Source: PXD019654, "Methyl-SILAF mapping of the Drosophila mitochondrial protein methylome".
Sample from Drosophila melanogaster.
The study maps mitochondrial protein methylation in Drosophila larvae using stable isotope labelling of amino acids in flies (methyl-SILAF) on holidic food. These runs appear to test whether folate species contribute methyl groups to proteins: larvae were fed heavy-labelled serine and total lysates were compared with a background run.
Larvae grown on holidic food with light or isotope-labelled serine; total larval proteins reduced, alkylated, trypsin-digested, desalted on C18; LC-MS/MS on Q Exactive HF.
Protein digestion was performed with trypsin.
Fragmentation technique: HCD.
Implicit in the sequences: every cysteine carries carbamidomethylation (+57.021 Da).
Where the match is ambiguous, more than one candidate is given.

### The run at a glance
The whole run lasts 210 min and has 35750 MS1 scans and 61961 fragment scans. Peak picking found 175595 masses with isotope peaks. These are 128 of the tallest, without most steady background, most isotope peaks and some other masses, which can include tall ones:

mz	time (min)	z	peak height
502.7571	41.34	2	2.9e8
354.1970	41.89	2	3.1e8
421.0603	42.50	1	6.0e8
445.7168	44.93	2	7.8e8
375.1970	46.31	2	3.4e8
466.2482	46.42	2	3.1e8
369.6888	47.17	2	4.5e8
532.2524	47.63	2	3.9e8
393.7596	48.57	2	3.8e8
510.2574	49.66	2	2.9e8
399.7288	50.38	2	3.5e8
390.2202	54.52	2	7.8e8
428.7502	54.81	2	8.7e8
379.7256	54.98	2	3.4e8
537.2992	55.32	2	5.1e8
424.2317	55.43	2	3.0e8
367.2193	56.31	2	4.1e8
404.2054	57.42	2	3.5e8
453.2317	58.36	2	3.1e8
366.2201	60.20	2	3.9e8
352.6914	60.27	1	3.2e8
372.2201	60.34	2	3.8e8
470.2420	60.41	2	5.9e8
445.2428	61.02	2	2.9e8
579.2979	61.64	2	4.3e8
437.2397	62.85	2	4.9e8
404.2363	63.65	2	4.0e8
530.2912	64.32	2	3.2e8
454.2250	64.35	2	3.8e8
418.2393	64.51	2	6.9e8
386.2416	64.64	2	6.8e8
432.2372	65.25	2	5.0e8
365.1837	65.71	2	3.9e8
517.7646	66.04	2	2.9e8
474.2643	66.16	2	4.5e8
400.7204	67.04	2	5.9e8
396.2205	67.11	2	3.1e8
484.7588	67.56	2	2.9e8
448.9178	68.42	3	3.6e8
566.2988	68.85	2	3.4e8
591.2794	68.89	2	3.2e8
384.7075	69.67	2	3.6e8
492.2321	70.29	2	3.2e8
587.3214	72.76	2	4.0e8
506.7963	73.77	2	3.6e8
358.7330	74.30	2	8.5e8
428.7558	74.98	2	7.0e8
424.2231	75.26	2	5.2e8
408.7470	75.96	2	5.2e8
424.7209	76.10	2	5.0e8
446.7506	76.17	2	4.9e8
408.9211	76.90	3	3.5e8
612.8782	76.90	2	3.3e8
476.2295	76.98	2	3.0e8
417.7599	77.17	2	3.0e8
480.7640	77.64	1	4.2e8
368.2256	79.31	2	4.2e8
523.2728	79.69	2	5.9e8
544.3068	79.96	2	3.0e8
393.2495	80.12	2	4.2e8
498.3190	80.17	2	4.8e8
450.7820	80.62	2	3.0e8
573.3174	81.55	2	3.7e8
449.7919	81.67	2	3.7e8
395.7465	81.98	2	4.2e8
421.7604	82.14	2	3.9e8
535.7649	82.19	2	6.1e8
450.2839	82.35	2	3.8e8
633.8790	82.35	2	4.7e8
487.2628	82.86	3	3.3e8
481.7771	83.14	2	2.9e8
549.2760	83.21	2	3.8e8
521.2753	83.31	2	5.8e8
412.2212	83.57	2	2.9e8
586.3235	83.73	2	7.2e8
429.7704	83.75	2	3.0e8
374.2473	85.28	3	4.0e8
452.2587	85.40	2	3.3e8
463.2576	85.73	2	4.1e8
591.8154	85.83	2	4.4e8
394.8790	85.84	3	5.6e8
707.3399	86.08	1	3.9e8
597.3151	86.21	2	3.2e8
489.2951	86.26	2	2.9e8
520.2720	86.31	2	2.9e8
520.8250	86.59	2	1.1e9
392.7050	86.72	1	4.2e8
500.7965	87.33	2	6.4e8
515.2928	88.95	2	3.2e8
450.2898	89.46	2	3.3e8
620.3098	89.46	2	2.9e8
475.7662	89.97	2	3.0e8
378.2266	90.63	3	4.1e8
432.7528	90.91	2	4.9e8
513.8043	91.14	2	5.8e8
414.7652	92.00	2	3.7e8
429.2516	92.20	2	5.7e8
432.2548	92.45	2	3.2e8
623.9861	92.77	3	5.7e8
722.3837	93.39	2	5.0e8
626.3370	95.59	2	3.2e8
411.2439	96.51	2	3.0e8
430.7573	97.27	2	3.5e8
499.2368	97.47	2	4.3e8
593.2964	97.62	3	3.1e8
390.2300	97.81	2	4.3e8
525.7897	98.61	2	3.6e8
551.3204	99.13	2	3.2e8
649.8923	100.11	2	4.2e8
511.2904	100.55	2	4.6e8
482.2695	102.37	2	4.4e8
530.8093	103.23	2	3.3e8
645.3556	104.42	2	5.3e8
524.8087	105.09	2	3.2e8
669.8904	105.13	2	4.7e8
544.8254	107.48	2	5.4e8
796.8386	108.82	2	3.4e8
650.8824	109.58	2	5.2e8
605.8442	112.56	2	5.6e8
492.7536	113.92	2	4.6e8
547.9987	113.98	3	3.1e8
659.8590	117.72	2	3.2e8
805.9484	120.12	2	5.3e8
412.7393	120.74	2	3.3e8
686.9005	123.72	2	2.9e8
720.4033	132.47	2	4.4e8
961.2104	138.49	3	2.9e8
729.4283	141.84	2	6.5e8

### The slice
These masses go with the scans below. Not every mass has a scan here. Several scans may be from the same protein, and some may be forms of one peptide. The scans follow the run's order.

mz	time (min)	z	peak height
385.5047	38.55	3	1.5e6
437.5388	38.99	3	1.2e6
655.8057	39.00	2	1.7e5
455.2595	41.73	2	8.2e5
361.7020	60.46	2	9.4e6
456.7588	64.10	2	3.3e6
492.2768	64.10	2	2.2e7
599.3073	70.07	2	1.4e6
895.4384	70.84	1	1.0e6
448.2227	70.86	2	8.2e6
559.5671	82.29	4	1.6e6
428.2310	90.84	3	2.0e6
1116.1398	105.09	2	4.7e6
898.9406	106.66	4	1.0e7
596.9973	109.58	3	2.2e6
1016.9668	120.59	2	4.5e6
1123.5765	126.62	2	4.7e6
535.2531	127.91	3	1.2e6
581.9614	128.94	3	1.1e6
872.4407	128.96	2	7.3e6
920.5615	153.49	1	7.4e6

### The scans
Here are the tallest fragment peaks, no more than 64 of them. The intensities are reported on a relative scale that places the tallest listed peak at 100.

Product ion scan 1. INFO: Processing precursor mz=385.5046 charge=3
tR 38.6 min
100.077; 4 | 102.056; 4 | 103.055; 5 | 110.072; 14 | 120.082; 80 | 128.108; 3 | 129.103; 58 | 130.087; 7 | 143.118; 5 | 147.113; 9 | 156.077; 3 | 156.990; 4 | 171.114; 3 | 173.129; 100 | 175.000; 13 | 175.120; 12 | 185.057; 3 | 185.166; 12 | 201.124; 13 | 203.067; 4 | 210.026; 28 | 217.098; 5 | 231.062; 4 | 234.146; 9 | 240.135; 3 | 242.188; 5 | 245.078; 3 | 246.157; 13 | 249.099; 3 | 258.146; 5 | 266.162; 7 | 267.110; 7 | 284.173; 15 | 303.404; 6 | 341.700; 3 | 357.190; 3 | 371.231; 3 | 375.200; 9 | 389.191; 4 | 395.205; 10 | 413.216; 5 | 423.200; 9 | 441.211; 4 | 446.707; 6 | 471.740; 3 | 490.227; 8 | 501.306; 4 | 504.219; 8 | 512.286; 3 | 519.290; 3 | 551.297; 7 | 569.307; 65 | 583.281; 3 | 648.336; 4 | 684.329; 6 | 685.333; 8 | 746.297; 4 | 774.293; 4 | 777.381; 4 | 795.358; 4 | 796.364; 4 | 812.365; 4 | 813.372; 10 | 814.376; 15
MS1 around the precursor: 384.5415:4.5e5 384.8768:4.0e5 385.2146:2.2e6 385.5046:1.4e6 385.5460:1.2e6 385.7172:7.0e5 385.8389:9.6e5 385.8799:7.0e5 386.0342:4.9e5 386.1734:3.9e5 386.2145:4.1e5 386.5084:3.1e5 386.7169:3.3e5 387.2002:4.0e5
Top candidate: FDDEERESK (confidence 0.99)
Matched peaks: immonium E at 102.056, immonium F at 120.082, y1-H2O at 129.103, y1-NH3 at 130.087, y1 at 147.113, y2 at 234.146, y6++ at 389.191, y7++ at 446.707, y8++ at 504.219, y4 at 519.290, y5 at 648.336, y6 at 777.381

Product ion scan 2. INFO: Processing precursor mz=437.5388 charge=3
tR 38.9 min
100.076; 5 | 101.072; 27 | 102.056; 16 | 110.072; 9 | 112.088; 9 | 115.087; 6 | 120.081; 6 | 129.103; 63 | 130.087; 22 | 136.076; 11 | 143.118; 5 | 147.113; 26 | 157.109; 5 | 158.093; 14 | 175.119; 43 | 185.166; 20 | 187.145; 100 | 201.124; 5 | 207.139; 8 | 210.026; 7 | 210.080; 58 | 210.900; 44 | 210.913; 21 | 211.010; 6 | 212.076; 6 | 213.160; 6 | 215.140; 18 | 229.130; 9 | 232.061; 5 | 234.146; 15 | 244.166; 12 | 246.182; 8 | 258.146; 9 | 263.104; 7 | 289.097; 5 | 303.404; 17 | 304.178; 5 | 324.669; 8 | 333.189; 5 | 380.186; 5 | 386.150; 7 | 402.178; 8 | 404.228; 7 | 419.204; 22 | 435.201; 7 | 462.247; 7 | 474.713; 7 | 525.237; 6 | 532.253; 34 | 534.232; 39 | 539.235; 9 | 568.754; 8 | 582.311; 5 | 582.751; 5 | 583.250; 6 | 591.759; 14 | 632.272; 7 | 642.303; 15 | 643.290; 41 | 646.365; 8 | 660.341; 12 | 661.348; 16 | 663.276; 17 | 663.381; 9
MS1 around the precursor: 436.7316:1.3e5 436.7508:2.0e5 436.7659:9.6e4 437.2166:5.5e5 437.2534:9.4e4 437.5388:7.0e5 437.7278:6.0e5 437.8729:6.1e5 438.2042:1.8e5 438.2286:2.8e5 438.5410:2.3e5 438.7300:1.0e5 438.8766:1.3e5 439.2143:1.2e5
Top candidate: RFDDEERESK (confidence 0.99)
Matched peaks: immonium E at 102.056, immonium R-NH3 at 112.088, immonium F at 120.081, y1-H2O at 129.103, y1-NH3 at 130.087, y1 at 147.113, y2 at 234.146, b2 at 304.178, y5++ at 324.669, y6-H2O++ at 380.186, b3-NH3 at 402.178, b3 at 419.204, b7++ at 474.713, b4 at 534.232, b8++ at 539.235, b9++ at 582.751, b9++ isotope at 583.250, b5 at 663.276

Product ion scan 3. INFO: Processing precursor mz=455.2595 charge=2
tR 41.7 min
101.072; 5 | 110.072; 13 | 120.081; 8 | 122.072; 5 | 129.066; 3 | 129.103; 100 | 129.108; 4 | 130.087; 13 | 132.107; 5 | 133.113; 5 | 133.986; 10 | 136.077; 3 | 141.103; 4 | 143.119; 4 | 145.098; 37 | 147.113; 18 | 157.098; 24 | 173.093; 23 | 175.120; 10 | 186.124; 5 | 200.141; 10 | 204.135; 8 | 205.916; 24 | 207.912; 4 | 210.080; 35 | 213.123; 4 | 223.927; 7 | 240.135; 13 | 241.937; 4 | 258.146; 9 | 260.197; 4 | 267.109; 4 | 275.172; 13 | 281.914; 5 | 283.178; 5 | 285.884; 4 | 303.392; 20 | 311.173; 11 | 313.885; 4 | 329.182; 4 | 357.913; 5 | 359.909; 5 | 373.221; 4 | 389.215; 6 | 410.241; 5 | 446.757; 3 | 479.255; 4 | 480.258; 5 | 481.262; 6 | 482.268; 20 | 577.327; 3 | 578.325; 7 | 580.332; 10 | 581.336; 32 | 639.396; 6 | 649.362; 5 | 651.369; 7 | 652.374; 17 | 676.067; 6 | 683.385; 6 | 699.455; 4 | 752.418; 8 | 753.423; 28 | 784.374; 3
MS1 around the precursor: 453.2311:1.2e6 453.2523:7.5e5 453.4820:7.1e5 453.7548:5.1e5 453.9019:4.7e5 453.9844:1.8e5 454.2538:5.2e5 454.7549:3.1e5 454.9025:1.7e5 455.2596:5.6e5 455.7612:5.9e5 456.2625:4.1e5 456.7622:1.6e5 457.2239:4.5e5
Top candidate: KAEVFSTK (confidence 0.55); else other (confidence 0.45)
Matched peaks: immonium F at 120.081, y1-H2O at 129.103, y1-NH3 at 130.087, y1 at 147.113, b2 at 200.141, b3-H2O at 311.173, b3 at 329.182, b4-H2O at 410.241, y4 at 482.268, y5 at 581.336

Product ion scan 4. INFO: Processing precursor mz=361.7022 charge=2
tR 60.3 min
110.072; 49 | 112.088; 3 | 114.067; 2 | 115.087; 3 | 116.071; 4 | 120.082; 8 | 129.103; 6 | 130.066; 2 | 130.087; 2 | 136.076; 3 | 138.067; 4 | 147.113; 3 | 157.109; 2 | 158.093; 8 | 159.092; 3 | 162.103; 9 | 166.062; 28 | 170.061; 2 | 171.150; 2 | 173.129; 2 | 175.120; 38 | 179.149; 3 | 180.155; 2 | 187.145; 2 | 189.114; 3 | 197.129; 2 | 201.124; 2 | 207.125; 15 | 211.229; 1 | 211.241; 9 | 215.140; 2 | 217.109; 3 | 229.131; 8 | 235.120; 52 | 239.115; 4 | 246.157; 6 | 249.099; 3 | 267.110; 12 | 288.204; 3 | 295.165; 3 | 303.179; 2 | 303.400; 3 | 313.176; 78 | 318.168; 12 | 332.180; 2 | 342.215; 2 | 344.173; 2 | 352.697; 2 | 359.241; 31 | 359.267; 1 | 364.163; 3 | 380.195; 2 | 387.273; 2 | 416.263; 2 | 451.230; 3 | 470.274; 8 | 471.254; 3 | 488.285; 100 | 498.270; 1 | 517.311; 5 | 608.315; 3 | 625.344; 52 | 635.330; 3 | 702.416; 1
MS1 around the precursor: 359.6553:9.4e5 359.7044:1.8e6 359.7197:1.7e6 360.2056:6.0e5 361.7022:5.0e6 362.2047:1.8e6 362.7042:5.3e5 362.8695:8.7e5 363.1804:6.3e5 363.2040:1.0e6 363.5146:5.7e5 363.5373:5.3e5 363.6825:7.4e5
Top candidate: no confident match

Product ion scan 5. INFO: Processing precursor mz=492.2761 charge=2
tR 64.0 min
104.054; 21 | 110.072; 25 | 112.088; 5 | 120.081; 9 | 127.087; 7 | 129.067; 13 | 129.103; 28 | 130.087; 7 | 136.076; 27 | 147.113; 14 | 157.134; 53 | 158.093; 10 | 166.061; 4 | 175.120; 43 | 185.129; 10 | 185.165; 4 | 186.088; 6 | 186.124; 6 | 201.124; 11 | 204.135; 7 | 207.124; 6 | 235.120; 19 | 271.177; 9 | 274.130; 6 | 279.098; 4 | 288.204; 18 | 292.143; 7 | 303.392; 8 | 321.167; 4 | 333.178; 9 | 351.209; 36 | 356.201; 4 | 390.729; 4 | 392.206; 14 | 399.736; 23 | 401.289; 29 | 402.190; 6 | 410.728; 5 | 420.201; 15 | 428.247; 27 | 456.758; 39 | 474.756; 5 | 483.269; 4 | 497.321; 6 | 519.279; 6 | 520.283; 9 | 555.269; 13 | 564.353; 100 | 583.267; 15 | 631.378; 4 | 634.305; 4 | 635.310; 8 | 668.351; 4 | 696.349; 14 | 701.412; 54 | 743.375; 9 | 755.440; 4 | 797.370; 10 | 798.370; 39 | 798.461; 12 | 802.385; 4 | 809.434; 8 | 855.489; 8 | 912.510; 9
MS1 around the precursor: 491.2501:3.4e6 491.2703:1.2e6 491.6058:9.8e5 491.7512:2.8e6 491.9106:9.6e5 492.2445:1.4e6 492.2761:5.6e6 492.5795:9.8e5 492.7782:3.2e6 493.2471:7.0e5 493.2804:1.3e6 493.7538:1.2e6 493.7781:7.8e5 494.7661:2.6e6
Top candidate: AGGPHYILR (confidence 0.99)
Matched peaks: immonium H at 110.072, immonium R-NH3 at 112.088, b2 at 129.067, immonium Y at 136.076, a3 at 158.093, y1 at 175.120, b3 at 186.088, PH-CO internal at 207.124, PH internal at 235.120, y2-NH3 at 271.177, y2 at 288.204, GPH internal at 292.143, y5++ at 351.209, a5 at 392.206, y6++ at 399.736, y3 at 401.289, b5-H2O at 402.190, b5 at 420.201, y7++ at 428.247, y8++ at 456.758, parent-H2O++ at 483.269, a6 at 555.269, y4 at 564.353, b6 at 583.267, a7 at 668.351, b7 at 696.349, y5 at 701.412, y6 at 798.461, b8 at 809.434, y7 at 855.489, y8 at 912.510

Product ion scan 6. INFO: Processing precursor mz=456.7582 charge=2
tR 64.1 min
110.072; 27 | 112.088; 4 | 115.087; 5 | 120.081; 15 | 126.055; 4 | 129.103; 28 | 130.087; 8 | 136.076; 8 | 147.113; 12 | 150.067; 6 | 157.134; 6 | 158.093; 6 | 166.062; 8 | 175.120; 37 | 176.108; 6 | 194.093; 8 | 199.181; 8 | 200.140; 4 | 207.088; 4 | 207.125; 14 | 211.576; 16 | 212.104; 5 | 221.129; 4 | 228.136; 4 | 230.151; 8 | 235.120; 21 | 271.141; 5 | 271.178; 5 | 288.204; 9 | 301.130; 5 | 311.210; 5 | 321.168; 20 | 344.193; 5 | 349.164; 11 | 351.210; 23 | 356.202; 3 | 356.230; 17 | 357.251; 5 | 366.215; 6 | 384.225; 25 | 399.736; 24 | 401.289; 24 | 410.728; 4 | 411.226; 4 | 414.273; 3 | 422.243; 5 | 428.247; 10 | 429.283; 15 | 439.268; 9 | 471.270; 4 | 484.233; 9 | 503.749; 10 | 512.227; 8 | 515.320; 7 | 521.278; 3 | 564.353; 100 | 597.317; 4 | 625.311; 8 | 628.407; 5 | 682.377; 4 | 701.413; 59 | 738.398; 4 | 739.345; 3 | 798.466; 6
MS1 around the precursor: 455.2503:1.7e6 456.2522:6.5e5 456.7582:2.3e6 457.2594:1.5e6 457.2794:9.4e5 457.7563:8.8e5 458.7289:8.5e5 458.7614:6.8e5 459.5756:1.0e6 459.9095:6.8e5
Compared with scan 5, this peptide measures about 71.04 Da lighter. The two peak together, so the shorter may have broken off the longer in the ion source. Recurring here: that scan's y2, y3, y4, y5, y5++, y6, y6++ and y7++. Shifted by that mass: that scan's b5 to 349.164 (b4 here), b6 to 512.227 (b5 here), b7 to 625.311 (b6 here), b8 to 738.398 (b7 here).
Top candidate: GGPHYILR (confidence 0.99)
Matched peaks: immonium H at 110.072, immonium R-NH3 at 112.088, immonium Y at 136.076, y1-NH3 at 158.093, y1 at 175.120, b3-H2O at 194.093, PH-CO internal at 207.125, b3 at 212.104, PH internal at 235.120, y2-NH3 at 271.178, y2 at 288.204, HY internal at 301.130, a4 at 321.168, b4 at 349.164, y5++ at 351.210, y6++ at 399.736, y3 at 401.289, y7++ at 428.247, a5 at 484.233, b5 at 512.227, y4 at 564.353, a6 at 597.317, b6 at 625.311, y5 at 701.413, b7 at 738.398, y6 at 798.466

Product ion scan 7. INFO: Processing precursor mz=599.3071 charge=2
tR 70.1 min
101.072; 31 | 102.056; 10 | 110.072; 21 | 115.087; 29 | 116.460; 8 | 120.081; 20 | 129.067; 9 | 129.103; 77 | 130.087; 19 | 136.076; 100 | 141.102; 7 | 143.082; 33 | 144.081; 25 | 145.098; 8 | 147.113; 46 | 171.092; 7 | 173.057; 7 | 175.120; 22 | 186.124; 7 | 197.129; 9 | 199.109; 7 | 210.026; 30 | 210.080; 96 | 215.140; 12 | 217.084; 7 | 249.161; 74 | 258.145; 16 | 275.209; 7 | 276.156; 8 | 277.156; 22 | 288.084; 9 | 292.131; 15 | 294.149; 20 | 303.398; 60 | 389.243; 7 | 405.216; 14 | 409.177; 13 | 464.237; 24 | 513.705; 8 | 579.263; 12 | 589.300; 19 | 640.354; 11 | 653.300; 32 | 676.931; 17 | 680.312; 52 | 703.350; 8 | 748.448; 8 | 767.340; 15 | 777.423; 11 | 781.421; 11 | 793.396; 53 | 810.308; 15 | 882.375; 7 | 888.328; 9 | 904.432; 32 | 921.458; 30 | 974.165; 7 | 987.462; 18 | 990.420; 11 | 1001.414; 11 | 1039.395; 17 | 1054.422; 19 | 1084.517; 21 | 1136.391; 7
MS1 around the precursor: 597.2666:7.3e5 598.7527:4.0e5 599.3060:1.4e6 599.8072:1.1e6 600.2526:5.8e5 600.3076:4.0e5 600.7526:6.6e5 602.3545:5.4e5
Top candidate: LYQITDTSEK (confidence 0.99)
Matched peaks: immonium Q at 101.072, immonium E at 102.056, y1-H2O at 129.103, y1-NH3 at 130.087, immonium Y at 136.076, y1 at 147.113, a2 at 249.161, y2-H2O at 258.145, y2 at 276.156, b2 at 277.156, b3 at 405.216, y4 at 464.237, y5 at 579.263, y6 at 680.312, y7 at 793.396, y8 at 921.458, y9 at 1084.517

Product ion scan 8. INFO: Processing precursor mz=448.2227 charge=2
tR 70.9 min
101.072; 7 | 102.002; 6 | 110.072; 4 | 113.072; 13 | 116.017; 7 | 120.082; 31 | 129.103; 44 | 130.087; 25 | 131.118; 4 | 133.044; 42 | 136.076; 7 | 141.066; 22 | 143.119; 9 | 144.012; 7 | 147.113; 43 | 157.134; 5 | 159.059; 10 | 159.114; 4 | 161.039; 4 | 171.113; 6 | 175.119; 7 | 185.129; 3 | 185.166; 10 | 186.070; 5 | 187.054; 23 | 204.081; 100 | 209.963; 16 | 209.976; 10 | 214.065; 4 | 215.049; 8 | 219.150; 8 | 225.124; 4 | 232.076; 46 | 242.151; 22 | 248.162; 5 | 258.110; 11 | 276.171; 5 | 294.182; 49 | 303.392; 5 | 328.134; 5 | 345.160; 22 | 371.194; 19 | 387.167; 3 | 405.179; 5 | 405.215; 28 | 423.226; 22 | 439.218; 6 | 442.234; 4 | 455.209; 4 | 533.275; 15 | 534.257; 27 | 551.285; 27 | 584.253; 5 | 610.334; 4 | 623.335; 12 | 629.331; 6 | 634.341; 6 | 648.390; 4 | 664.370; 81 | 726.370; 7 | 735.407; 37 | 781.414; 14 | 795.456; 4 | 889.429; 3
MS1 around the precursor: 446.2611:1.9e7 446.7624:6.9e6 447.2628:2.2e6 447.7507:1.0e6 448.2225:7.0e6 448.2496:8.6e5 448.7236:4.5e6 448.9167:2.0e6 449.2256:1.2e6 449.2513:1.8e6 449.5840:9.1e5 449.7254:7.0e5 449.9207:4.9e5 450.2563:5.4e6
Top candidate: CALQEFK (confidence 0.99)
Matched peaks: immonium Q at 101.072, immonium F at 120.082, y1-H2O at 129.103, y1-NH3 at 130.087, a1 at 133.044, y1 at 147.113, AL-CO internal at 157.134, AL internal at 185.129, a2 at 204.081, b2-H2O at 214.065, b2 at 232.076, LQ internal at 242.151, QE internal at 258.110, y2-H2O at 276.171, y2 at 294.182, b3 at 345.160, LQE internal at 371.194, QEF-H2O internal at 387.167, QEF internal at 405.179, y3-H2O at 405.215, y3 at 423.226, parent-H2O++ at 439.218, ALQE internal at 442.234, b4-H2O at 455.209, y4-H2O at 533.275, y4-NH3 at 534.257, y4 at 551.285, b5-H2O at 584.253, y5 at 664.370, y6 at 735.407

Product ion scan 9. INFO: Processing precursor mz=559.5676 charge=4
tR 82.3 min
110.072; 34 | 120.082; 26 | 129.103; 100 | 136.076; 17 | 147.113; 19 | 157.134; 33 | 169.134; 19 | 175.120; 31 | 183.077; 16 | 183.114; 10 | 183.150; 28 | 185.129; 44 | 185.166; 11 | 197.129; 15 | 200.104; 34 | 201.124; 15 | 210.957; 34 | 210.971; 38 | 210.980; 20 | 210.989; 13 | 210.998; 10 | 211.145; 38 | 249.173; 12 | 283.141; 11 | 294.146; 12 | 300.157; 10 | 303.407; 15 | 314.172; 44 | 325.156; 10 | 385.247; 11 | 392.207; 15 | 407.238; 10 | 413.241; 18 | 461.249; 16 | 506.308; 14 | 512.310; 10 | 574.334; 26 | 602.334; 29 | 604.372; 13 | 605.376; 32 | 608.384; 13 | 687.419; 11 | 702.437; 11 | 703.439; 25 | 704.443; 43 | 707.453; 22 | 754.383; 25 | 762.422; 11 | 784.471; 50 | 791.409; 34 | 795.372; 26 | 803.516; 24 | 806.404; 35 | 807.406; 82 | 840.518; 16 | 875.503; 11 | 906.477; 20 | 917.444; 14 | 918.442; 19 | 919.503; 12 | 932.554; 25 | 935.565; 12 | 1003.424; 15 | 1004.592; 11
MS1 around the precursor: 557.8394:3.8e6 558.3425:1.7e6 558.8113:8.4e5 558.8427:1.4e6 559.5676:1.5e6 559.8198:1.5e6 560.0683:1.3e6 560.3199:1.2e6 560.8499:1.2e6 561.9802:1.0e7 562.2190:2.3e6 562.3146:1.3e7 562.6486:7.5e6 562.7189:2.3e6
Top candidate: [-17.0265]-QPRPVTEKLPANHPLLTGQR (confidence 0.90)
Matched peaks: immonium H at 110.072, y1 at 175.120, y4 at 461.249, y5 at 574.334, y11++ at 602.334, y6 at 687.419, y7 at 784.471, b7 at 791.409, b8 at 919.503

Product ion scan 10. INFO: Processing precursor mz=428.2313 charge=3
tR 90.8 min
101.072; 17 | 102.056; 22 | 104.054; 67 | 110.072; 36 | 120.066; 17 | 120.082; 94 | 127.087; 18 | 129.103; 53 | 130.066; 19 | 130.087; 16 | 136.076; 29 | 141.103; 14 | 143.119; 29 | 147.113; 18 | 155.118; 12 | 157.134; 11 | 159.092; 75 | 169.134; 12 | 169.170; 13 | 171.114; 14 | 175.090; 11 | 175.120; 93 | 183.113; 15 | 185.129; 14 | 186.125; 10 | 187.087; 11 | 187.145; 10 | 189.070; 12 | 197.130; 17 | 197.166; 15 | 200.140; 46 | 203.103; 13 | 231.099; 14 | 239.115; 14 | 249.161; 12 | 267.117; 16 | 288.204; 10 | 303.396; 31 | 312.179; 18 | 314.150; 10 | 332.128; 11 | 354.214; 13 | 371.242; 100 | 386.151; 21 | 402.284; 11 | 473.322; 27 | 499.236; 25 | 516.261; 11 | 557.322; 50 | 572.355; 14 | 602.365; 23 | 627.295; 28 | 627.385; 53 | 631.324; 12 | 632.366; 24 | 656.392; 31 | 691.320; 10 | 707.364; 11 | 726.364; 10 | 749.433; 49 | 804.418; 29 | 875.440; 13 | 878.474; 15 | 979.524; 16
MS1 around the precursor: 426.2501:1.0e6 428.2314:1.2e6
Top candidate: HTM[+15.9949]LQVWPVR (confidence 0.99)
Matched peaks: immonium Q at 101.072, immonium M at 104.054, immonium H at 110.072, immonium W at 159.092, y1 at 175.120, y3++ at 186.125, b2 at 239.115, b5++ at 314.150, y3-NH3 at 354.214, y3 at 371.242, b3 at 386.151, b4 at 499.236, y4 at 557.322, b5 at 627.295, y5 at 656.392, b6 at 726.364

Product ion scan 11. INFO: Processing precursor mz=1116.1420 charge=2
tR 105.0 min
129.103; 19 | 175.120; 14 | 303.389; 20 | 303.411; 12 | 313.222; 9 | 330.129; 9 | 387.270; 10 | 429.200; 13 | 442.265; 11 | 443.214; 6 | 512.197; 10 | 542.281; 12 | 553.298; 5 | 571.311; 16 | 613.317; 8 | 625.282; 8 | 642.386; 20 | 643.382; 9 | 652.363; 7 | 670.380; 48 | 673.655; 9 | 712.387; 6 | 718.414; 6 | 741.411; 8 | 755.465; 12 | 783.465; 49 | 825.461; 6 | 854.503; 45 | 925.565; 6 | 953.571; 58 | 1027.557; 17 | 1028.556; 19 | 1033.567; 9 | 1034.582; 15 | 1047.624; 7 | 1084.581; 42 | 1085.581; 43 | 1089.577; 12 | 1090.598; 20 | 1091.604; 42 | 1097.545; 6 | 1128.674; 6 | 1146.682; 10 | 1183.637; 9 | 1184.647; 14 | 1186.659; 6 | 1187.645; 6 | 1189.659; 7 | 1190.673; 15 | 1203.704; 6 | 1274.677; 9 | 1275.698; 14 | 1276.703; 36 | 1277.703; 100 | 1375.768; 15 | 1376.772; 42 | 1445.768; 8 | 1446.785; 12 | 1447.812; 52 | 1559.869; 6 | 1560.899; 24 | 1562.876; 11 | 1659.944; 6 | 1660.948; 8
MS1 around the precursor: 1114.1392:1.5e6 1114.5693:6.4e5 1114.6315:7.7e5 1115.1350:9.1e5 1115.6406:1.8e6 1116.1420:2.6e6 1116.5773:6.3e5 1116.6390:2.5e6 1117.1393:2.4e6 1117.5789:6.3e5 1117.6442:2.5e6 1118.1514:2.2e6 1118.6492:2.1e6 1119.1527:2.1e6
Top candidate: DGARLALGSVSGAVLLFESVLR isolated at M+1 (confidence 0.30); else LTLENVIFDRGGSVTTKKPR (confidence 0.25); else other (confidence 0.45)
The fragments do not clearly separate these candidates.
Matched peaks (top candidate): y1 at 175.120, y3 at 387.270, b11 at 1027.557, b21++ at 1028.556, b12 at 1084.581, b12 isotope at 1085.581, y10-H2O at 1128.674, y10 at 1146.682, y11 at 1203.704

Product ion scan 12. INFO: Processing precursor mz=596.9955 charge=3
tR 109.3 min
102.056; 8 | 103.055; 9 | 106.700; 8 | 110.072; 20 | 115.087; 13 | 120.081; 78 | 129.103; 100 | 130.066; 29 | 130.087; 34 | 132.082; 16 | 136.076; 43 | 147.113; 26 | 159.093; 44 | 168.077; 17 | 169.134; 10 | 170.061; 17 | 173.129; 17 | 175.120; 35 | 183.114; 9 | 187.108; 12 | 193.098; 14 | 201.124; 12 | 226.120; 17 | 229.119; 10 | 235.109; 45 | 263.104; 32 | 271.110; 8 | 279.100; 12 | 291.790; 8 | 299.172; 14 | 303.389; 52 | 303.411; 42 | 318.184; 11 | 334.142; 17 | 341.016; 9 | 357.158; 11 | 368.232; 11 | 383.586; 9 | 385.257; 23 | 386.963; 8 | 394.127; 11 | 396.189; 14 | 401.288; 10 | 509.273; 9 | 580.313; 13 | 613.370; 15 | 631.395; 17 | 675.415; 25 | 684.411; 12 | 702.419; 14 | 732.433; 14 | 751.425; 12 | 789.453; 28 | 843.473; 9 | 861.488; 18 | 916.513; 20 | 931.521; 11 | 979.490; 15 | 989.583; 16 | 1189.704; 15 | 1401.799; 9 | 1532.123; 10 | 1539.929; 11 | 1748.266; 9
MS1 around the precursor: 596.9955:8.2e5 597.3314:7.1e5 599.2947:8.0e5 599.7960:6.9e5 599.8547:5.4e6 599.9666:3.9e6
Top candidate: WTSPQSIKETFVPLR (confidence 0.99)
Matched peaks: immonium E at 102.056, immonium F at 120.081, immonium W at 159.093, y1 at 175.120, b3-H2O at 357.158, y3-NH3 at 368.232, y3 at 385.257, y5 at 631.395, y13++ at 751.425, y7-H2O at 843.473, y7 at 861.488, y8 at 989.583, y10 at 1189.704

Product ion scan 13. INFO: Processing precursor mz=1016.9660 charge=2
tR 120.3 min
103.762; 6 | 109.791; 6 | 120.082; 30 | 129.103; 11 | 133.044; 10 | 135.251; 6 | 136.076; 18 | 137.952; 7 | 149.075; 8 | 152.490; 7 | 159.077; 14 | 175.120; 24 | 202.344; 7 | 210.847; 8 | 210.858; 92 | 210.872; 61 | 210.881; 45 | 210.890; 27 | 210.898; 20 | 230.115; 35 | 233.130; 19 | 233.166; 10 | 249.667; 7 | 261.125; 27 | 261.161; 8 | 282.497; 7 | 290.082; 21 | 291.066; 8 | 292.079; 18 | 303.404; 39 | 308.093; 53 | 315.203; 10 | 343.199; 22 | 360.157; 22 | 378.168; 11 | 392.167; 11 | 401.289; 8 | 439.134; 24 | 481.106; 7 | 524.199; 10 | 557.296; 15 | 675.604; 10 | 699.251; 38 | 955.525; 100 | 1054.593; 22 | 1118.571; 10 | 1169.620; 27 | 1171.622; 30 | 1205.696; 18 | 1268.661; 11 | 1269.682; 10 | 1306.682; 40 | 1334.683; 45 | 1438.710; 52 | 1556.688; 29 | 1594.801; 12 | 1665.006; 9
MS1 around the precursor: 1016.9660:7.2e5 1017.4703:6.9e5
Top candidate: ETFVPLRDVNYPYMCE (confidence 0.90)
Matched peaks: immonium F at 120.082, immonium C(cam) at 133.044, immonium Y at 136.076, y2-H2O at 290.082, y2 at 308.093, b3-H2O at 360.157, b3 at 378.168, PYM internal at 392.167, y3 at 439.134, y5 at 699.251, b10 at 1171.622, a11 at 1306.682, b11 at 1334.683, y12 at 1556.688, b13 at 1594.801

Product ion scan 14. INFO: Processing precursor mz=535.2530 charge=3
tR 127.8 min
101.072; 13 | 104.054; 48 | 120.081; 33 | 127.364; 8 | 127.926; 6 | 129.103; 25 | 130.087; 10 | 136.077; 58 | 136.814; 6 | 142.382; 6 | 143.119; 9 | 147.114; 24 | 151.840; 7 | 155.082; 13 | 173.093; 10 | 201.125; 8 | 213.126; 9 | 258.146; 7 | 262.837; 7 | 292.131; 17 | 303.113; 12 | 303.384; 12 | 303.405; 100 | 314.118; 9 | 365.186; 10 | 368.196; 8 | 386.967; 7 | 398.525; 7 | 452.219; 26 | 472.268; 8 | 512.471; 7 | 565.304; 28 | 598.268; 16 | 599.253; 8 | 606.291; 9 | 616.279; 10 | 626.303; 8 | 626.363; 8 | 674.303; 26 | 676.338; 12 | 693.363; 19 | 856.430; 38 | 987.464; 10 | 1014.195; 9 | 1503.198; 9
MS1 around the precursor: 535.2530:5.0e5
Top candidate: EAMGNIMYQLSSMK isolated at M+1 (confidence 0.99)
Matched peaks: immonium Q at 101.072, immonium M at 104.054, y1-H2O at 129.103, y1-NH3 at 130.087, immonium Y at 136.077, y1 at 147.114, a2 at 173.093, LS internal at 201.125, YQ internal at 292.131, MGN internal at 303.113, b3-H2O at 314.118, y3 at 365.186, y4 at 452.219, y5 at 565.304, b6-H2O at 598.268, b6-NH3 at 599.253, b6 at 616.279, y6-NH3 at 676.338, y6 at 693.363, y7 at 856.430, y8 at 987.464

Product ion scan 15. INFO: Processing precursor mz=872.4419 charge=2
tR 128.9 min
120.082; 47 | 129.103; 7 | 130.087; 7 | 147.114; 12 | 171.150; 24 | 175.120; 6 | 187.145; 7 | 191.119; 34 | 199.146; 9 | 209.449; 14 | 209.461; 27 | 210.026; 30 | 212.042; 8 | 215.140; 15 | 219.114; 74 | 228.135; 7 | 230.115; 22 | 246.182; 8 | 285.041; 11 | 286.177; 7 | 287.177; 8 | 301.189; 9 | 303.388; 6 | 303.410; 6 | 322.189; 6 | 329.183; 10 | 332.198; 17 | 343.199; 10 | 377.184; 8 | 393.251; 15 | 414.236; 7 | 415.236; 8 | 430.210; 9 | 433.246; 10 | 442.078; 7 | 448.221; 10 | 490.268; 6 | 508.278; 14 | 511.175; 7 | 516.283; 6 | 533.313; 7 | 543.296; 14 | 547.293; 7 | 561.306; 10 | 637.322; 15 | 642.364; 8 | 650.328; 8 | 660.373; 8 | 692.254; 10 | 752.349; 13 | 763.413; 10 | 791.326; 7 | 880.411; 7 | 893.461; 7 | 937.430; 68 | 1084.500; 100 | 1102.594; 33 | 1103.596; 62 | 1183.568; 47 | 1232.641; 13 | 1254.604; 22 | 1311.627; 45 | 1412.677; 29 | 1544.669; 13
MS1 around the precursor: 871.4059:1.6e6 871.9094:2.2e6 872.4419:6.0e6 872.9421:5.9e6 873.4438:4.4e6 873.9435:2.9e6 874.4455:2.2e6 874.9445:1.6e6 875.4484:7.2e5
Top candidate: FALTGAVFGQDEDFVK (confidence 0.90)
Matched peaks: immonium F at 120.082, y1-H2O at 129.103, y1-NH3 at 130.087, y1 at 147.114, LT-CO internal at 187.145, a2 at 191.119, LT internal at 215.140, b2 at 219.114, GAV internal at 228.135, TGA internal at 230.115, y2 at 246.182, ALT internal at 286.177, TGAV internal at 329.183, b3 at 332.198, ALTG internal at 343.199, y3 at 393.251, b4-H2O at 415.236, b4 at 433.246, b5 at 490.268, y4 at 508.278, a6 at 533.313, b6-H2O at 543.296, b6 at 561.306, y5 at 637.322, b7-H2O at 642.364, b7 at 660.373, y6 at 752.349, y7 at 880.411, y8 at 937.430, y9 at 1084.500, y10 at 1183.568, y11 at 1254.604, y12 at 1311.627, y13 at 1412.677

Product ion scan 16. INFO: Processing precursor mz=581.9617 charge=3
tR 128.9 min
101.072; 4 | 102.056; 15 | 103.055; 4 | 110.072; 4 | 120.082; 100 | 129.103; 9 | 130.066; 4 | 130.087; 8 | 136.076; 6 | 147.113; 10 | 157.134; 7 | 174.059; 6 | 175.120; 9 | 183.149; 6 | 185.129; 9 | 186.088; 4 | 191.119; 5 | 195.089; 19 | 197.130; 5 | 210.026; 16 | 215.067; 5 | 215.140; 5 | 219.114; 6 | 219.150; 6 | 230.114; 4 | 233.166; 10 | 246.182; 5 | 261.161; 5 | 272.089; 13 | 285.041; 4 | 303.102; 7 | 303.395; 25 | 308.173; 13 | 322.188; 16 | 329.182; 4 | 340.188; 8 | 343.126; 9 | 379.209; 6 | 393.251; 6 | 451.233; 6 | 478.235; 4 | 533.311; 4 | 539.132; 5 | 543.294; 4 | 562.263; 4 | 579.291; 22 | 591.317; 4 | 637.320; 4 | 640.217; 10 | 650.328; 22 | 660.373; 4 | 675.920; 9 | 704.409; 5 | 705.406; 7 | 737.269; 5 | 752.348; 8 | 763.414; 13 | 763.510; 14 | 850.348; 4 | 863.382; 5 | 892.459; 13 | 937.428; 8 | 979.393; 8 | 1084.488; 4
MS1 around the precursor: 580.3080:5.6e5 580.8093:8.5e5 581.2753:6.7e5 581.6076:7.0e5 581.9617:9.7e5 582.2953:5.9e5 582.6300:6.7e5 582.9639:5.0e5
Same neutral mass as scan 15, at another charge and at about the same time. Shared peaks include scan 15's b7, y1, y2, y3, y5, y6, y8 and y9.
Top candidate: FALTGAVFGQDEDFVK (confidence 0.99)
Matched peaks: immonium Q at 101.072, immonium E at 102.056, immonium F at 120.082, y1-H2O at 129.103, y1-NH3 at 130.087, y1 at 147.113, a2 at 191.119, y3++ at 197.130, b2 at 219.114, TGA internal at 230.114, y2 at 246.182, TGAV internal at 329.182, y3 at 393.251, b6-H2O at 543.294, y5 at 637.320, b7 at 660.373, y6 at 752.348, y7-NH3 at 863.382, y8 at 937.428, y9 at 1084.488

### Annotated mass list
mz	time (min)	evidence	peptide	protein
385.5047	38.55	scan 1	FDDEERESK	Vha68-2
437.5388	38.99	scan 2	RFDDEERESK	Vha68-2
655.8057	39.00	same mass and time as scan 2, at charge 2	RFDDEERESK	Vha68-2
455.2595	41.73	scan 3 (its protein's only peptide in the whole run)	KAEVFSTK (uncertain)	Uncharacterized protein, isoform A (Q9V3A9), if the peptide is right (rests on one peptide)
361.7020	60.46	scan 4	not assigned	-
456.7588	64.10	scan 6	GGPHYILR	P5CDh1
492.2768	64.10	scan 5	AGGPHYILR	P5CDh1
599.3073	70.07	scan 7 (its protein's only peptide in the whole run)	LYQITDTSEK	Mterf4 (rests on one peptide)
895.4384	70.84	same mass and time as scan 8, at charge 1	CALQEFK	P5CDh1
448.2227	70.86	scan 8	CALQEFK	P5CDh1
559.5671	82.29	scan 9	[-17.0265]-QPRPVTEKLPANHPLLTGQR	Vha68-2
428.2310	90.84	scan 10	HTM[+15.9949]LQVWPVR	Vha68-2 (or a close relative)
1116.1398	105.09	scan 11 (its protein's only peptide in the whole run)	DGARLALGSVSGAVLLFESVLR isolated at M+1 (only a guess)	Oseg2, if the peptide is right (rests on one peptide)
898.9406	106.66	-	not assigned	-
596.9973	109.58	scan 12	WTSPQSIKETFVPLR	P5CDh1
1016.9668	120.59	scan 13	ETFVPLRDVNYPYMCE	P5CDh1
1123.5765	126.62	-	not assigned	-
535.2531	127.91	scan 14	EAMGNIMYQLSSMK isolated at M+1	Vha68-2
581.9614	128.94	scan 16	FALTGAVFGQDEDFVK	P5CDh1
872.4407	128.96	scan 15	FALTGAVFGQDEDFVK	P5CDh1
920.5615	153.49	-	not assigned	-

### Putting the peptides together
- Scans 1, 2, 9, 10 and 14: 5 peptides of V-type proton ATPase catalytic subunit A isoform 2 (Vha68-2, Q27331). These scans cover residues 6-15, 200-229 and 569-582 of its 614 residues. 1 of the peptides could also come from a close relative.
- Scans 5, 6, 8, 12, 13, 15 and 16: 6 peptides of Multifunctional fusion protein (P5CDh1, Q8T3P0). These scans cover residues 486-508 and 542-574 of its 574 residues.